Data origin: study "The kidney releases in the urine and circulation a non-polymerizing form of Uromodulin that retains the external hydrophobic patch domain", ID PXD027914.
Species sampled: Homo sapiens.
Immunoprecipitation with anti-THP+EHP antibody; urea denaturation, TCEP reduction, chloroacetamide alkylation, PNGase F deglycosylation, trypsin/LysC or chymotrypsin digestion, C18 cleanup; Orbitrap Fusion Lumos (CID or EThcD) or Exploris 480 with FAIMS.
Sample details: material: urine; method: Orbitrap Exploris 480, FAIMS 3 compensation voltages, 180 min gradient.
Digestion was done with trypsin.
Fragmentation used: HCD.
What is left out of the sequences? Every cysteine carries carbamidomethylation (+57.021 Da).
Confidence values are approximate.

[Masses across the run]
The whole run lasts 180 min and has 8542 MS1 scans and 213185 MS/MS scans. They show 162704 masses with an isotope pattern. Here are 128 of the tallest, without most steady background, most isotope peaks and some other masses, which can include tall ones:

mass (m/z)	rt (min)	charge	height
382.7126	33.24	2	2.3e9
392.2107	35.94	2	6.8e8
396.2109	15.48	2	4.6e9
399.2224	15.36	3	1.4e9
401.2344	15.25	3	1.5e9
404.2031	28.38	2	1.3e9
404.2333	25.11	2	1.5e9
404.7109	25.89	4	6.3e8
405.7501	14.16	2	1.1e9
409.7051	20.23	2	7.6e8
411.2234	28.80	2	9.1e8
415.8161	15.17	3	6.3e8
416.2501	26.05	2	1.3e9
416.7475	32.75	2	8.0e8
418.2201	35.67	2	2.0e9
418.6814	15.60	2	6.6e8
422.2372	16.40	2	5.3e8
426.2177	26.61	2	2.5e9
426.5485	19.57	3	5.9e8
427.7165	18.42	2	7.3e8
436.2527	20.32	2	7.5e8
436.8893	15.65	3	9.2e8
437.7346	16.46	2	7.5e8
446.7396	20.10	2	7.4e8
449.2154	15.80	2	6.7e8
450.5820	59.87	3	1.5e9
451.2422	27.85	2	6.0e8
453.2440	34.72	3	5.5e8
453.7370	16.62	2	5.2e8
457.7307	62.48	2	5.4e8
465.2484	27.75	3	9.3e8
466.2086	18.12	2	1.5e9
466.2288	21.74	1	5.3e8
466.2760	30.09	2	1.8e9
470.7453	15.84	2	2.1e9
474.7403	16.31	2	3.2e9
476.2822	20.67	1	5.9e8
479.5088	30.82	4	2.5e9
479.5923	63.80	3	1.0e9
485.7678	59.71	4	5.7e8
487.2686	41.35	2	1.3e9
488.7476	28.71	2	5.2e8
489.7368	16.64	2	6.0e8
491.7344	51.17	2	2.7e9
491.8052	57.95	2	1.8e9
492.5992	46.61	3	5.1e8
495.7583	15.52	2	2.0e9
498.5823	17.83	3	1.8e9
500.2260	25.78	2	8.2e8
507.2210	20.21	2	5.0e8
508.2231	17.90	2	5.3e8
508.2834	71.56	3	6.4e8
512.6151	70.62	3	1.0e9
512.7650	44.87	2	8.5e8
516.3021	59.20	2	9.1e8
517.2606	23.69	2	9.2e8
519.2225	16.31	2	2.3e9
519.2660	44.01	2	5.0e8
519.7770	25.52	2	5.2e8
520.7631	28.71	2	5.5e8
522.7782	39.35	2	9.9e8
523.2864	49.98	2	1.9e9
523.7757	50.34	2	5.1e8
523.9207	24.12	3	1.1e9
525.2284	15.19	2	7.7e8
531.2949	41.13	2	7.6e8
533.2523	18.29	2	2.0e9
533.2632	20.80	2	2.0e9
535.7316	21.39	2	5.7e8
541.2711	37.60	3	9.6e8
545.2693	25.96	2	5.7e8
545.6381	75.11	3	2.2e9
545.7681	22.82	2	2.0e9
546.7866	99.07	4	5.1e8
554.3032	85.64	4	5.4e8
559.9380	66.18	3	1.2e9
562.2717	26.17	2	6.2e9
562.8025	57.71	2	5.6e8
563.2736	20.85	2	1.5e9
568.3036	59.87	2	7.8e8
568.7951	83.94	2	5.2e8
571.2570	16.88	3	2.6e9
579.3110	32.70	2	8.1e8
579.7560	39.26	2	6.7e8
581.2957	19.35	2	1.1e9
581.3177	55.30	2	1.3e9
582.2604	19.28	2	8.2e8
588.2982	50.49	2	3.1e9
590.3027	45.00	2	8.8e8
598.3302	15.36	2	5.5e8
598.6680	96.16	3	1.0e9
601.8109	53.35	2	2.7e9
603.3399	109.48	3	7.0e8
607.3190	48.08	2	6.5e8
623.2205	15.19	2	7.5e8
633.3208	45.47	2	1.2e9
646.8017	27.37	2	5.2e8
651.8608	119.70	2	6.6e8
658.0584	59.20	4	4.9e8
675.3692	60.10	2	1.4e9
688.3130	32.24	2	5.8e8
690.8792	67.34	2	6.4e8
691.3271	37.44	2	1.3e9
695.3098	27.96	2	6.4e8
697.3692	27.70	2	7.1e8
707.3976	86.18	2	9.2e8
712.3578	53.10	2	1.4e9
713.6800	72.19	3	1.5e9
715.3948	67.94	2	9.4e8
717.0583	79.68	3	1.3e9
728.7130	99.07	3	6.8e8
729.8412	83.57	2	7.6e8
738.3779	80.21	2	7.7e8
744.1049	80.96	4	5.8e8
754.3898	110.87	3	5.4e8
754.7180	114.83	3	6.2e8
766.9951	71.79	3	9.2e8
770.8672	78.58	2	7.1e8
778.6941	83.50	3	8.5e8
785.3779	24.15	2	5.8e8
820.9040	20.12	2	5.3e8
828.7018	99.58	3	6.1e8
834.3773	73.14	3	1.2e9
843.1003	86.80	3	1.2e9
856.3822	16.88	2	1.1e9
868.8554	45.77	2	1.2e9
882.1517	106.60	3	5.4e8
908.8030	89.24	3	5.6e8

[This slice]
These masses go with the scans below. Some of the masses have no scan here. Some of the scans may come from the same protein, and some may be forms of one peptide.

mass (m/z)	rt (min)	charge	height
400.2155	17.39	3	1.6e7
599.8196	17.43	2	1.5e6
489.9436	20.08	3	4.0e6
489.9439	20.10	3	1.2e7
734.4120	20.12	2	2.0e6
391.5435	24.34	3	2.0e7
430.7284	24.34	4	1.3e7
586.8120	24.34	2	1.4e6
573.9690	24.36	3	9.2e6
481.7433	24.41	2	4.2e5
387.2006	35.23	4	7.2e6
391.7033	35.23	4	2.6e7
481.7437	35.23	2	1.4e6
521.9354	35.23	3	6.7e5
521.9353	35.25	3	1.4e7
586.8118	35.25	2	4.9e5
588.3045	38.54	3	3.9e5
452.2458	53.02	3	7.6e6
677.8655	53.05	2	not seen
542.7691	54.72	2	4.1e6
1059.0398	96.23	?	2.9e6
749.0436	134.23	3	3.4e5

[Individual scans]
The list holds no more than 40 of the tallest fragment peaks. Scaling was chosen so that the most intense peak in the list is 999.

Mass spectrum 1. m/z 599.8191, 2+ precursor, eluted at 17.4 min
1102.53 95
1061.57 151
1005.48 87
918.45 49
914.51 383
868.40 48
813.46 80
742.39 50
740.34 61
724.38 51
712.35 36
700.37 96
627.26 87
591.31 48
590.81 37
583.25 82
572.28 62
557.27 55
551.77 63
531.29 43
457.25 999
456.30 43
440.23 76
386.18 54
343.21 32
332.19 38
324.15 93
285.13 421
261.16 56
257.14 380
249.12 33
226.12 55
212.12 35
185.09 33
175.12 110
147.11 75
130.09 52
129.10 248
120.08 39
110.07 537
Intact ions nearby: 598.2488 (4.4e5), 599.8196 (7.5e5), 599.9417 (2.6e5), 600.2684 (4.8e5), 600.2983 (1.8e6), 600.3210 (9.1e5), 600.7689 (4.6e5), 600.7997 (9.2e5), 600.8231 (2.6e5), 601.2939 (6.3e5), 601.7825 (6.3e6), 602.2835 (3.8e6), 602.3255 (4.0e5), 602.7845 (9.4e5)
Likeliest peptide: HFTIKDPANR
P(correct): 0.99
Explained peaks:
m/z 457.25: y4
m/z 110.07: imm(H)
m/z 285.13: b2
m/z 914.51: y8
m/z 257.14: a2
m/z 1061.57: y9
m/z 175.12: y1
m/z 700.37: y6
m/z 813.46: y7
m/z 440.23: y4-17
m/z 572.28: y5
m/z 386.18: b3
m/z 724.38: b6-18
m/z 742.39: b6
m/z 591.31: precursor-17^2
m/z 531.29: y9^2
m/z 120.08: imm(F)
m/z 590.81: precursor-18^2
m/z 249.12: internal-FT

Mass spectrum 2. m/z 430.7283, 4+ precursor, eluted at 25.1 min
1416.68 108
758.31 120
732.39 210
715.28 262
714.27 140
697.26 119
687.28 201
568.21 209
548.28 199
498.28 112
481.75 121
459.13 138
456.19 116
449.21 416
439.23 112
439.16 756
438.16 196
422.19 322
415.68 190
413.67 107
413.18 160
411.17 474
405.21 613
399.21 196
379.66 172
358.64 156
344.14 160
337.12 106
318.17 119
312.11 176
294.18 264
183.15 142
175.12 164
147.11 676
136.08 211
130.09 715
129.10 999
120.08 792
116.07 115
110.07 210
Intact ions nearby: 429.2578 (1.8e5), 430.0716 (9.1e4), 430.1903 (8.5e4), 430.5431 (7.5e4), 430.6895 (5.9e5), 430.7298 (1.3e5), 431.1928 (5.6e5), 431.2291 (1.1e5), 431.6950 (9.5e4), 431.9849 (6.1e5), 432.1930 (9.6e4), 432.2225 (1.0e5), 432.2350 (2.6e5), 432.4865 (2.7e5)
Likeliest peptide: RYEVPLETPHVHSR
P(correct): 0.99
Explained peaks:
m/z 449.21: b3
m/z 136.08: imm(Y)
m/z 732.39: y6
m/z 110.07: imm(H)
m/z 548.28: b4
m/z 399.21: y3
m/z 175.12: y1
m/z 481.75: y8^2
m/z 318.17: y5^2
m/z 498.28: y4

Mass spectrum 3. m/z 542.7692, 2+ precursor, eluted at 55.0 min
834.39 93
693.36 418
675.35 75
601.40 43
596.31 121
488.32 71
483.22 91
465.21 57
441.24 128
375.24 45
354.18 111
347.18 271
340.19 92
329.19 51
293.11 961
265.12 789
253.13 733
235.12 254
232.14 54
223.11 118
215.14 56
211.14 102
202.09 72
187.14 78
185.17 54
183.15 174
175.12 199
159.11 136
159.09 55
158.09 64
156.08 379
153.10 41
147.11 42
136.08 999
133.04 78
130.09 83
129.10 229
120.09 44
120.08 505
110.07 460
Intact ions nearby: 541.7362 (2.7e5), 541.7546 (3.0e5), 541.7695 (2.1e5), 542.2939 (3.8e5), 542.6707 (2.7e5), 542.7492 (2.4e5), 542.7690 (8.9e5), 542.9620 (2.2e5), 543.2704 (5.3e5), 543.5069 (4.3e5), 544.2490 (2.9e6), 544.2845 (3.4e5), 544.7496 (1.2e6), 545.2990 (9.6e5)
Likeliest peptide: YEVPLETPH
P(correct): 0.99
Explained peaks:
m/z 136.08: imm(Y)
m/z 293.11: b2
m/z 265.12: a2
m/z 253.13: y2
m/z 110.07: imm(H)
m/z 693.36: y6
m/z 156.08: y1
m/z 347.18: y6^2
m/z 235.12: y2-18
m/z 183.15: internal-PL-28
m/z 441.24: internal-PLET
m/z 596.31: y5
m/z 354.18: y3
m/z 211.14: internal-PL
m/z 340.19: internal-PLE
m/z 483.22: y4
m/z 675.35: y6-18
m/z 465.21: y4-18

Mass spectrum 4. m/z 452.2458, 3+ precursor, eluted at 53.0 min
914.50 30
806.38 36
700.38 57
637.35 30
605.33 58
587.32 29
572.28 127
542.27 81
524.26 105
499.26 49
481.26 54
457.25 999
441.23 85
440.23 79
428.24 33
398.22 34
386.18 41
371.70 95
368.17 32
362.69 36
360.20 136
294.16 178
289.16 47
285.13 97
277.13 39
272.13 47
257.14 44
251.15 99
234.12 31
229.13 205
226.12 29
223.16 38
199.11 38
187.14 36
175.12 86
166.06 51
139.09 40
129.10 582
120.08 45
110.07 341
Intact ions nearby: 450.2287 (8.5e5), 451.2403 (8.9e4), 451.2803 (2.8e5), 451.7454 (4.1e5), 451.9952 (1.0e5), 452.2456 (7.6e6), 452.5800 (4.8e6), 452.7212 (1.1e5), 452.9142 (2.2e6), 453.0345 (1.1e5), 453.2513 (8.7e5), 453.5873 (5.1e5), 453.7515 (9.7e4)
Against scan 1, the neutral mass is about 156.09 Da heavier. The peaks in common include that scan's y1, y4, y5, y6 and y8. Shifted by that mass: scan 1's b2 to 441.23 (b3 here), b3 to 542.27 (b4 here).
Likeliest peptide: [Carbamyl]-LHFTIKDPANR
P(correct): 0.90
Explained peaks:
m/z 457.25: y4
m/z 129.10: a1
m/z 110.07: imm(H)
m/z 229.13: y4^2
m/z 294.16: b2
m/z 360.20: y3
m/z 572.28: y5
m/z 524.26: b4-18
m/z 285.13: internal-HF
m/z 175.12: y1
m/z 441.23: b3
m/z 542.27: b4
m/z 440.23: y4-17
m/z 700.38: y6
m/z 499.26: internal-HFTI
m/z 289.16: y2
m/z 272.13: y2-17
m/z 120.08: imm(F)
m/z 257.14: internal-HF-28
m/z 386.18: internal-HFT
m/z 368.17: internal-HFT-18
m/z 914.50: y8
m/z 637.35: b5-18

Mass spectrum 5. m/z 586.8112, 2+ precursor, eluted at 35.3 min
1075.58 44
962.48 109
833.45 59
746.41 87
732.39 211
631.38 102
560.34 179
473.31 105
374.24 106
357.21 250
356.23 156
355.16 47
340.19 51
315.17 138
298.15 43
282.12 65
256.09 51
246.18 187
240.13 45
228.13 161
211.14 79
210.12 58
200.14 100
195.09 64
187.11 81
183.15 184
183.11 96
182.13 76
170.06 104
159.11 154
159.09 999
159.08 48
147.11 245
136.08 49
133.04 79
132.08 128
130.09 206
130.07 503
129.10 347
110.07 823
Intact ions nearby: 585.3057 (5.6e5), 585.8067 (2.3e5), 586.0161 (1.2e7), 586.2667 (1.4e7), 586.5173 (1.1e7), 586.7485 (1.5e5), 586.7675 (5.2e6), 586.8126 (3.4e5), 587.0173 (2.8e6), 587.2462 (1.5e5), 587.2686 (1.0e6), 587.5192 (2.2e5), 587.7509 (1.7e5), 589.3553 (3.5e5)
Likeliest peptide: PLETPHVHSR
P(correct): 0.70
Explained peaks:
m/z 110.07: imm(H)
m/z 732.39: y6
m/z 183.15: a2
m/z 962.48: y8
m/z 211.14: b2
m/z 340.19: b3

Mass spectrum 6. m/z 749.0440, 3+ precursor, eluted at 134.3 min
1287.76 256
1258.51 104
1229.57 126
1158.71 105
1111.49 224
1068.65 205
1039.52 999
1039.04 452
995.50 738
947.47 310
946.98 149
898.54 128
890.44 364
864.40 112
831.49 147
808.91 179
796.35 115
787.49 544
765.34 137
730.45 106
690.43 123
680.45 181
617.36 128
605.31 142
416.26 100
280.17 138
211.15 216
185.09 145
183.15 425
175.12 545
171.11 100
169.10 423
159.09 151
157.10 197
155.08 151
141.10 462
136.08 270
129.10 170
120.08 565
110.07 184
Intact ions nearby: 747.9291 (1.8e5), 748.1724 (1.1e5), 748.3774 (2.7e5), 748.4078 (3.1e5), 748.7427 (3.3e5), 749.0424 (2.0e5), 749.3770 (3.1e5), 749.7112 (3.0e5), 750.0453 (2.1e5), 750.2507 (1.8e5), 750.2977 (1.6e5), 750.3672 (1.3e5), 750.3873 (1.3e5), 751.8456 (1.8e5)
Likeliest peptide: APSPLYSVEFSEEPFGVIVR with a sodium ion in place of a proton (+21.982 Da) (unlocalised)
P(correct): 0.40
Explained peaks:
m/z 995.50: y17^2
m/z 120.08: imm(F)
m/z 175.12: y1
m/z 787.49: y7
m/z 141.10: a2
m/z 183.15: internal-PL-28
m/z 169.10: b2
m/z 890.44: y15^2
m/z 136.08: imm(Y)
m/z 211.15: internal-PL
m/z 157.10: internal-GV
m/z 808.91: y14^2
m/z 129.10: internal-GV-28
m/z 946.98: y16^2
m/z 185.09: internal-PS
m/z 690.43: y6

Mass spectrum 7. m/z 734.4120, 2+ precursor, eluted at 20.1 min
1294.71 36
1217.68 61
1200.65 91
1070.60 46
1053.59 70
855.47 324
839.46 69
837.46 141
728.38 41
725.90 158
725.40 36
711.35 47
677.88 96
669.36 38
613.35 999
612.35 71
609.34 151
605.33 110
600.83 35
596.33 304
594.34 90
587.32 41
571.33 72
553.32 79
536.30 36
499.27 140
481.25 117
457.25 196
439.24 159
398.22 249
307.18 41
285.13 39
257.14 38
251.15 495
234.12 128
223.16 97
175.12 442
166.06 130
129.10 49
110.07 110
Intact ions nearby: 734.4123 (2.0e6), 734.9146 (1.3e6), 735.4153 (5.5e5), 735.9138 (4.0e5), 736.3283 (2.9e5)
Likeliest peptide: LHFTIKDPANRR
P(correct): 0.99
Explained peaks:
m/z 613.35: y5
m/z 251.15: b2
m/z 175.12: y1
m/z 855.47: b7
m/z 596.33: y5-17
m/z 398.22: b3
m/z 439.24: internal-PANR
m/z 725.90: precursor-17^2
m/z 609.34: y10^2
m/z 837.46: b7-18
m/z 499.27: b4
m/z 481.25: b4-18
m/z 110.07: imm(H)
m/z 223.16: a2
m/z 677.88: y11^2
m/z 1200.65: y10-17
m/z 594.34: b5-18
m/z 612.35: b5
m/z 1053.59: y9-17
m/z 1217.68: y10
m/z 711.35: y6-17
m/z 1070.60: y9
m/z 728.38: y6
m/z 285.13: internal-HF
m/z 669.36: y11-17^2
m/z 257.14: internal-HF-28
m/z 725.40: precursor-18^2
m/z 600.83: y10-17^2

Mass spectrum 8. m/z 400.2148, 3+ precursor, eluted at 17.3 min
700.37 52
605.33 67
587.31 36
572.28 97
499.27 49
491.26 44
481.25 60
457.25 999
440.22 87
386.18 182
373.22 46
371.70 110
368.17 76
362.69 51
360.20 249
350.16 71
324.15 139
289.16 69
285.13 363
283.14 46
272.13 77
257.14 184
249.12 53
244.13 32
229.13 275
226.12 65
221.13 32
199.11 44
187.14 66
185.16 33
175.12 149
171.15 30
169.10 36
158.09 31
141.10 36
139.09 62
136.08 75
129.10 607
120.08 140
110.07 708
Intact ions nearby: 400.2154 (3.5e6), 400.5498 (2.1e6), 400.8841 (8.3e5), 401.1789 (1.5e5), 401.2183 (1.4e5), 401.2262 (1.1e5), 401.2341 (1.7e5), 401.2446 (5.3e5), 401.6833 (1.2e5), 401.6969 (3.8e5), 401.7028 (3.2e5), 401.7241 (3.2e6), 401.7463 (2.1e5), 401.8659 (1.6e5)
The same neutral mass as scan 1, at another charge and at about the same time. Recurring here: that scan's b2, b3, y1, y4, y5 and y6.
Likeliest peptide: HFTIKDPANR
P(correct): 0.99
Explained peaks:
m/z 457.25: y4
m/z 110.07: imm(H)
m/z 285.13: b2
m/z 229.13: y4^2
m/z 360.20: y3
m/z 257.14: a2
m/z 386.18: b3
m/z 175.12: y1
m/z 120.08: imm(F)
m/z 371.70: b6^2
m/z 572.28: y5
m/z 440.22: y4-17
m/z 272.13: y2-17
m/z 368.17: b3-18
m/z 289.16: y2
m/z 481.25: b4-18
m/z 249.12: internal-FT
m/z 700.37: y6
m/z 362.69: b6-18^2
m/z 499.27: b4
m/z 283.14: internal-PAN
m/z 141.10: internal-PA-28
m/z 169.10: internal-PA
m/z 221.13: internal-FT-28
m/z 244.13: internal-KD
m/z 158.09: y1-17

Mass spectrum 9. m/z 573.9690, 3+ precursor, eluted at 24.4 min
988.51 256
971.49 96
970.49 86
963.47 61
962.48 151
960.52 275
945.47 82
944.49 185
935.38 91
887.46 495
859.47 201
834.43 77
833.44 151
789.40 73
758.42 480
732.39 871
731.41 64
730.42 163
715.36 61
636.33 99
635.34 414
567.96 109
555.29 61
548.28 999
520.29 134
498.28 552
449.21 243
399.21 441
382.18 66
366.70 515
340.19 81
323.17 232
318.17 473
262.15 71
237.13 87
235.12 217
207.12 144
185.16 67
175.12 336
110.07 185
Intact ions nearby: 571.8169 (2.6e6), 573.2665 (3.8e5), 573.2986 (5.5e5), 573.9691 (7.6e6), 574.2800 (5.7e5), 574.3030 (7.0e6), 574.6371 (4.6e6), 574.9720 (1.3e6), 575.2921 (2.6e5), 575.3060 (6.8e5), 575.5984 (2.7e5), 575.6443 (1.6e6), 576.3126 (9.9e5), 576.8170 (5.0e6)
Same neutral mass as scan 2, in a different charge state. Recurring here: that scan's b3, b4, y1, y3, y4, y5^2 and y6.
Likeliest peptide: RYEVPLETPHVHSR
P(correct): 0.99
Explained peaks:
m/z 548.28: b4
m/z 732.39: y6
m/z 498.28: y4
m/z 366.70: y6^2
m/z 887.46: b7
m/z 758.42: b6
m/z 318.17: y5^2
m/z 399.21: y3
m/z 635.34: y5
m/z 175.12: y1
m/z 960.52: a8
m/z 988.51: b8
m/z 449.21: b3
m/z 323.17: b5^2
m/z 235.12: internal-PH
m/z 859.47: a7
m/z 110.07: imm(H)
m/z 730.42: a6
m/z 962.48: y8
m/z 833.44: y7
m/z 207.12: internal-PH-28
m/z 520.29: a4
m/z 567.96: precursor-18^3
m/z 971.49: b8-17
m/z 237.13: internal-HV
m/z 970.49: b8-18
m/z 340.19: internal-PLE
m/z 262.15: y2
m/z 382.18: y3-17
m/z 715.36: y6-17

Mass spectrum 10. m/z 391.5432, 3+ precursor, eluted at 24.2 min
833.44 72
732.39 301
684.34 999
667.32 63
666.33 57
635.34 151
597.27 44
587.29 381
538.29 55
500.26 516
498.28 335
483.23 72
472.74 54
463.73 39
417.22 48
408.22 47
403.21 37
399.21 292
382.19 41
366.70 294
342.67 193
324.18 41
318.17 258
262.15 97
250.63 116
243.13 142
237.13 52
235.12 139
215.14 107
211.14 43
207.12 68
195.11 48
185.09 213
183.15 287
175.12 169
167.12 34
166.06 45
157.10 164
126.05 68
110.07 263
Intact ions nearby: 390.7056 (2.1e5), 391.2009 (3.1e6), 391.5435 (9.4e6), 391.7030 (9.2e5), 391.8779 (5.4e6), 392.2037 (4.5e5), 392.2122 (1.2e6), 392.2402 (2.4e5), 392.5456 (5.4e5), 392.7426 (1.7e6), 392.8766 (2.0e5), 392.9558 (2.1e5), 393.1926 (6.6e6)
Against scan 2, the neutral mass is about 547.28 Da lighter. The two peak together, so the shorter may have broken off the longer in the ion source. Recurring here: scan 2's y1, y3, y4, y5^2 and y6.
Likeliest peptide: PLETPHVHSR
P(correct): 0.99
Explained peaks:
m/z 498.28: y4
m/z 732.39: y6
m/z 366.70: y6^2
m/z 399.21: y3
m/z 183.15: a2
m/z 110.07: imm(H)
m/z 318.17: y5^2
m/z 175.12: y1
m/z 635.34: y5
m/z 243.13: internal-LE
m/z 235.12: internal-PH
m/z 215.14: internal-LE-28
m/z 262.15: y2
m/z 833.44: y7
m/z 207.12: internal-PH-28
m/z 538.29: b5
m/z 472.74: y8-18^2
m/z 237.13: internal-HV
m/z 417.22: y7^2
m/z 408.22: y7-18^2
m/z 211.14: b2

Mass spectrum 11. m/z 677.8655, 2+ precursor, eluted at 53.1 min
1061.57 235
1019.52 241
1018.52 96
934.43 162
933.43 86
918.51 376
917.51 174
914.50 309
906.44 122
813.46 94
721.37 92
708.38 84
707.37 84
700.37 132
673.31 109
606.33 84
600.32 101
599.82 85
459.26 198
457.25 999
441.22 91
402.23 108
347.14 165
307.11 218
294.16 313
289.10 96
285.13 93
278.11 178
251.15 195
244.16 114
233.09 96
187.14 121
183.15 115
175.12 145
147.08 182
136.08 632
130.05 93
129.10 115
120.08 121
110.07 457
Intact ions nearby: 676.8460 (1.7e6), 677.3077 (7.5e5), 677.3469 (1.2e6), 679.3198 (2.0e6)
The same neutral mass as scan 4, in a different charge state and at about the same time. Recurring here: that scan's b2, b3, y1, y4, y6 and y8.
Likeliest peptide: [Carbamyl]-LHFTIKDPANR
P(correct): 0.85
Explained peaks:
m/z 457.25: y4
m/z 110.07: imm(H)
m/z 294.16: b2
m/z 914.50: y8
m/z 1061.57: y9
m/z 175.12: y1
m/z 700.37: y6
m/z 120.08: imm(F)
m/z 129.10: a1
m/z 600.32: y10^2 13C
m/z 813.46: y7
m/z 285.13: internal-HF
m/z 441.22: b3
m/z 599.82: y10^2

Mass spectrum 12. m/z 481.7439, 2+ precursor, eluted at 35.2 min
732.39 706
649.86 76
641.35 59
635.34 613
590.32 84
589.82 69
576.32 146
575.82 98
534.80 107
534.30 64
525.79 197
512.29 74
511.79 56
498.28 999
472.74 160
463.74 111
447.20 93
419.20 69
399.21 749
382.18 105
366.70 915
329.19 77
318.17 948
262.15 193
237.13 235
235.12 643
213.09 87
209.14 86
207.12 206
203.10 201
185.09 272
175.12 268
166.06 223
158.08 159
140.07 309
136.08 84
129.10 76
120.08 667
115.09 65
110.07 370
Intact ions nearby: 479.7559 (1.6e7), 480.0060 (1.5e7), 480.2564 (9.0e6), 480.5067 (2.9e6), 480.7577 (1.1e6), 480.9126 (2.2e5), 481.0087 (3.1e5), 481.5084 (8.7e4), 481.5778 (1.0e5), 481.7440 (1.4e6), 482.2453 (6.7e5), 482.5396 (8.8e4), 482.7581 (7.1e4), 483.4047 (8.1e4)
Compared with scan 10, this peptide measures about 210.13 Da lighter. The peaks in common include that scan's y1, y2, y3, y4, y5, y5^2, y6 and y6^2.
Likeliest peptide: ETPHVHSR
P(correct): 0.99
Explained peaks:
m/z 498.28: y4
m/z 318.17: y5^2
m/z 366.70: y6^2
m/z 399.21: y3
m/z 732.39: y6
m/z 235.12: internal-PH
m/z 635.34: y5
m/z 110.07: imm(H)
m/z 175.12: y1
m/z 237.13: internal-HV
m/z 207.12: internal-PH-28
m/z 203.10: a2
m/z 262.15: y2
m/z 472.74: precursor-18^2
m/z 382.18: y3-17
m/z 447.20: b4-18
m/z 213.09: b2-18
m/z 209.14: internal-HV-28

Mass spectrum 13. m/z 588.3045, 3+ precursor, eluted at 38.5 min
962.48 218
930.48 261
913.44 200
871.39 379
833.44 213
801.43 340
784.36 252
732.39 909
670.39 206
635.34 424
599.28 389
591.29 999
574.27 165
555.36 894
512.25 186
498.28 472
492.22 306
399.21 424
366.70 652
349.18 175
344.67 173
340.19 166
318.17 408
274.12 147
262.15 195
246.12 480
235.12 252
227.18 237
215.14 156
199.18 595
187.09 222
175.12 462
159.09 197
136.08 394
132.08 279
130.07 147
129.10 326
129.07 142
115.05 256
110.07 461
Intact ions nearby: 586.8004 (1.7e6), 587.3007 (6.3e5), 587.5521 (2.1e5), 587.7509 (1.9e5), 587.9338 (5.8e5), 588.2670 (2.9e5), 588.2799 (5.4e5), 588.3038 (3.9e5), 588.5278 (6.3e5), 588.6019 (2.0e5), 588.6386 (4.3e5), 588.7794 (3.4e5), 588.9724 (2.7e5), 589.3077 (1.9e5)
Relative to scan 9, this peptide measures about 43.01 Da heavier. Recurring here: scan 9's y3, y4, y5, y5^2, y6, y6^2, y7 and y8. Shifted by that mass, divided by the ion's charge: scan 9's b3 to 492.22, b4 to 591.29, b5^2 to 344.67, b6 to 801.43, b7 to 930.48.
Likeliest peptide: [Carbamyl]-RYEVPLETPHVHSR
P(correct): 0.85
Explained peaks:
m/z 591.29: b4
m/z 732.39: y6
m/z 366.70: y6^2
m/z 498.28: y4
m/z 175.12: y1
m/z 110.07: imm(H)
m/z 399.21: y3
m/z 635.34: y5
m/z 318.17: y5^2
m/z 136.08: imm(Y)
m/z 801.43: b6
m/z 492.22: b3
m/z 930.48: b7
m/z 235.12: internal-PH
m/z 962.48: y8
m/z 833.44: y7
m/z 913.44: b7-17
m/z 262.15: y2
m/z 344.67: b5^2
m/z 340.19: internal-PLE
m/z 574.27: b4-17

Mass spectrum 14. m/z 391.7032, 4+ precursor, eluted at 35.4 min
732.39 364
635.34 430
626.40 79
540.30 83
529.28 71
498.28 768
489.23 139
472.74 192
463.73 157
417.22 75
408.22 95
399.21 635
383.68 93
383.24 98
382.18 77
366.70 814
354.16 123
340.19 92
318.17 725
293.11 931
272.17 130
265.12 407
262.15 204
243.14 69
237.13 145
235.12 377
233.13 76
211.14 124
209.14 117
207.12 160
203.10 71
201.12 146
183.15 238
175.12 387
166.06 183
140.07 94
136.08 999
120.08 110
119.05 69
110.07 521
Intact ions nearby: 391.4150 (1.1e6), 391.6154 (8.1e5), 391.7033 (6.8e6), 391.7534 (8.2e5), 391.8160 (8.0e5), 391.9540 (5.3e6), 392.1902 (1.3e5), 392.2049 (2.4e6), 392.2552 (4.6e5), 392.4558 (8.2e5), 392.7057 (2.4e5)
Against scan 2, the neutral mass is about 156.10 Da lighter. Shared peaks include scan 2's y1, y3, y4, y5^2 and y6. Shifted by that mass: that scan's b3 to 293.11 (b2 here).
Likeliest peptide: YEVPLETPHVHSR
P(correct): 0.99
Explained peaks:
m/z 136.08: imm(Y)
m/z 293.11: b2
m/z 366.70: y6^2
m/z 498.28: y4
m/z 318.17: y5^2
m/z 399.21: y3
m/z 110.07: imm(H)
m/z 635.34: y5
m/z 265.12: a2
m/z 175.12: y1
m/z 235.12: internal-PH
m/z 732.39: y6
m/z 183.15: internal-PL-28
m/z 262.15: y2
m/z 472.74: y8-18^2
m/z 207.12: internal-PH-28
m/z 237.13: internal-HV
m/z 489.23: b4
m/z 211.14: internal-PL
m/z 209.14: internal-HV-28
m/z 408.22: y7-18^2
m/z 340.19: internal-PLE
m/z 382.18: y3-17
m/z 417.22: y7^2
m/z 529.28: y9-18^2
m/z 243.14: internal-LE

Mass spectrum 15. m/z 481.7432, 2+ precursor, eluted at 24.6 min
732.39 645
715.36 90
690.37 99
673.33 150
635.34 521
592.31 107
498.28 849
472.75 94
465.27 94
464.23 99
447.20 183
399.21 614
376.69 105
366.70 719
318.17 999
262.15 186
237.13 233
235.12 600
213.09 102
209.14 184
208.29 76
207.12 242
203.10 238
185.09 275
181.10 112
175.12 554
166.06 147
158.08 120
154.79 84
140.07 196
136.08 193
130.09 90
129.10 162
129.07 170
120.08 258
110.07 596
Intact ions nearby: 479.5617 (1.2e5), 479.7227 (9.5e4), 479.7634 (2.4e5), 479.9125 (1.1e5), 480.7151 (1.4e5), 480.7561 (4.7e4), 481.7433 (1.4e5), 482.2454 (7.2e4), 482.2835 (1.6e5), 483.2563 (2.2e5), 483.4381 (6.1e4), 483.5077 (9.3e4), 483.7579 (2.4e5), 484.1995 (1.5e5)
The same precursor as scan 12, but 11 min earlier. Shared peaks include scan 12's y1, y2, y3, y4, y5, y5^2, y6 and y6^2.
Likeliest peptide: ETPHVHSR
P(correct): 0.99
Explained peaks:
m/z 318.17: y5^2
m/z 498.28: y4
m/z 366.70: y6^2
m/z 732.39: y6
m/z 399.21: y3
m/z 235.12: internal-PH
m/z 110.07: imm(H)
m/z 175.12: y1
m/z 635.34: y5
m/z 207.12: internal-PH-28
m/z 203.10: a2
m/z 237.13: internal-HV
m/z 262.15: y2
m/z 209.14: internal-HV-28
m/z 447.20: b4-18
m/z 213.09: b2-18
m/z 715.36: y6-17

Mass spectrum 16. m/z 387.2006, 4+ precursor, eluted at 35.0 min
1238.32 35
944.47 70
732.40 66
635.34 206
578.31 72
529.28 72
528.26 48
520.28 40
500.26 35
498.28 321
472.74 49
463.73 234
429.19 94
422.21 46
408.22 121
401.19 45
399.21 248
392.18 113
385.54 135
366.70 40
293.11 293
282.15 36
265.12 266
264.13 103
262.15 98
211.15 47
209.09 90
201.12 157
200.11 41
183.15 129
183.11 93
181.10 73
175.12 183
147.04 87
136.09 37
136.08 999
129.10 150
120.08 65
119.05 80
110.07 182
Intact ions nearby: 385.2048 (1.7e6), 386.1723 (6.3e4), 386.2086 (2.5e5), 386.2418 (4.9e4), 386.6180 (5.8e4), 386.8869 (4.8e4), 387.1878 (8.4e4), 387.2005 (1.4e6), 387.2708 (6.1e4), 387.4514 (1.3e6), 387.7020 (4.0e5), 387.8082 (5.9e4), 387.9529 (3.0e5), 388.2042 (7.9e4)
Relative to scan 14, this peptide measures about 18.01 Da lighter. The peaks in common include scan 14's b2, y1, y2, y3, y4, y5, y6 and y6^2. Moved by the same mass, divided by the ion's charge: scan 14's y7^2 to 408.22.
Likeliest peptide: YEVPLET[Dehydrated]PHVHSR
P(correct): 0.90
Explained peaks:
m/z 136.08: imm(Y)
m/z 498.28: y4
m/z 293.11: b2
m/z 265.12: a2
m/z 399.21: y3
m/z 463.73: y8-18^2
m/z 635.34: y5
m/z 175.12: y1
m/z 110.07: imm(H)
m/z 385.54: y10^3
m/z 183.15: internal-PL-28
m/z 408.22: y7^2
m/z 392.18: b3
m/z 262.15: y2
m/z 181.10: internal-T[Dehydrated]P
m/z 529.28: y9^2
m/z 944.47: y8
m/z 732.40: y6
m/z 472.74: y8^2
m/z 211.15: internal-PL
m/z 200.11: y3^2
m/z 366.70: y6^2
m/z 520.28: y9-18^2

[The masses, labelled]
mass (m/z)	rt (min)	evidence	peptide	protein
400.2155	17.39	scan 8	HFTIKDPANR	GAA
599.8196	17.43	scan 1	HFTIKDPANR	GAA
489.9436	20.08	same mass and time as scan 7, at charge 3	LHFTIKDPANRR	GAA
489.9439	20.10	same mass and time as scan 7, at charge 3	LHFTIKDPANRR	GAA
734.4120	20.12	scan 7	LHFTIKDPANRR	GAA
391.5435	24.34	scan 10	PLETPHVHSR	GAA
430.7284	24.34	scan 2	RYEVPLETPHVHSR	GAA
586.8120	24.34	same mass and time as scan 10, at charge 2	PLETPHVHSR	GAA
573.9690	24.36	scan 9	RYEVPLETPHVHSR	GAA
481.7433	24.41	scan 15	ETPHVHSR	GAA
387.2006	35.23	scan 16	YEVPLET[Dehydrated]PHVHSR	GAA
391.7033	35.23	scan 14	YEVPLETPHVHSR	GAA
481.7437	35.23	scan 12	ETPHVHSR	GAA
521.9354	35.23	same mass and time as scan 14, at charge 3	YEVPLETPHVHSR	GAA
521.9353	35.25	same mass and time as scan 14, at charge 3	YEVPLETPHVHSR	GAA
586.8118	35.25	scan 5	PLETPHVHSR (uncertain)	GAA, if the peptide is right
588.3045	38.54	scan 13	[Carbamyl]-RYEVPLETPHVHSR	GAA
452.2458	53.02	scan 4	[Carbamyl]-LHFTIKDPANR	GAA
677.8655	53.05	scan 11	[Carbamyl]-LHFTIKDPANR	GAA
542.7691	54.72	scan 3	YEVPLETPH	GAA
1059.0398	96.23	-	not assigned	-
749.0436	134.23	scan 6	APSPLYSVEFSEEPFGVIVR with a sodium ion in place of a proton (+21.982 Da); the site is not settled (only a guess)	GAA, if the peptide is right

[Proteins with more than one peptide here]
- Scans 1, 2, 3, 4, 7, 8, 9, 10, 11, 12, 13, 14, 15 and 16: 8 peptides of Lysosomal alpha-glucosidase (GAA, P10253). These scans cover residues 179-203 of its 952 residues. Scans 5 and 6 may belong here too.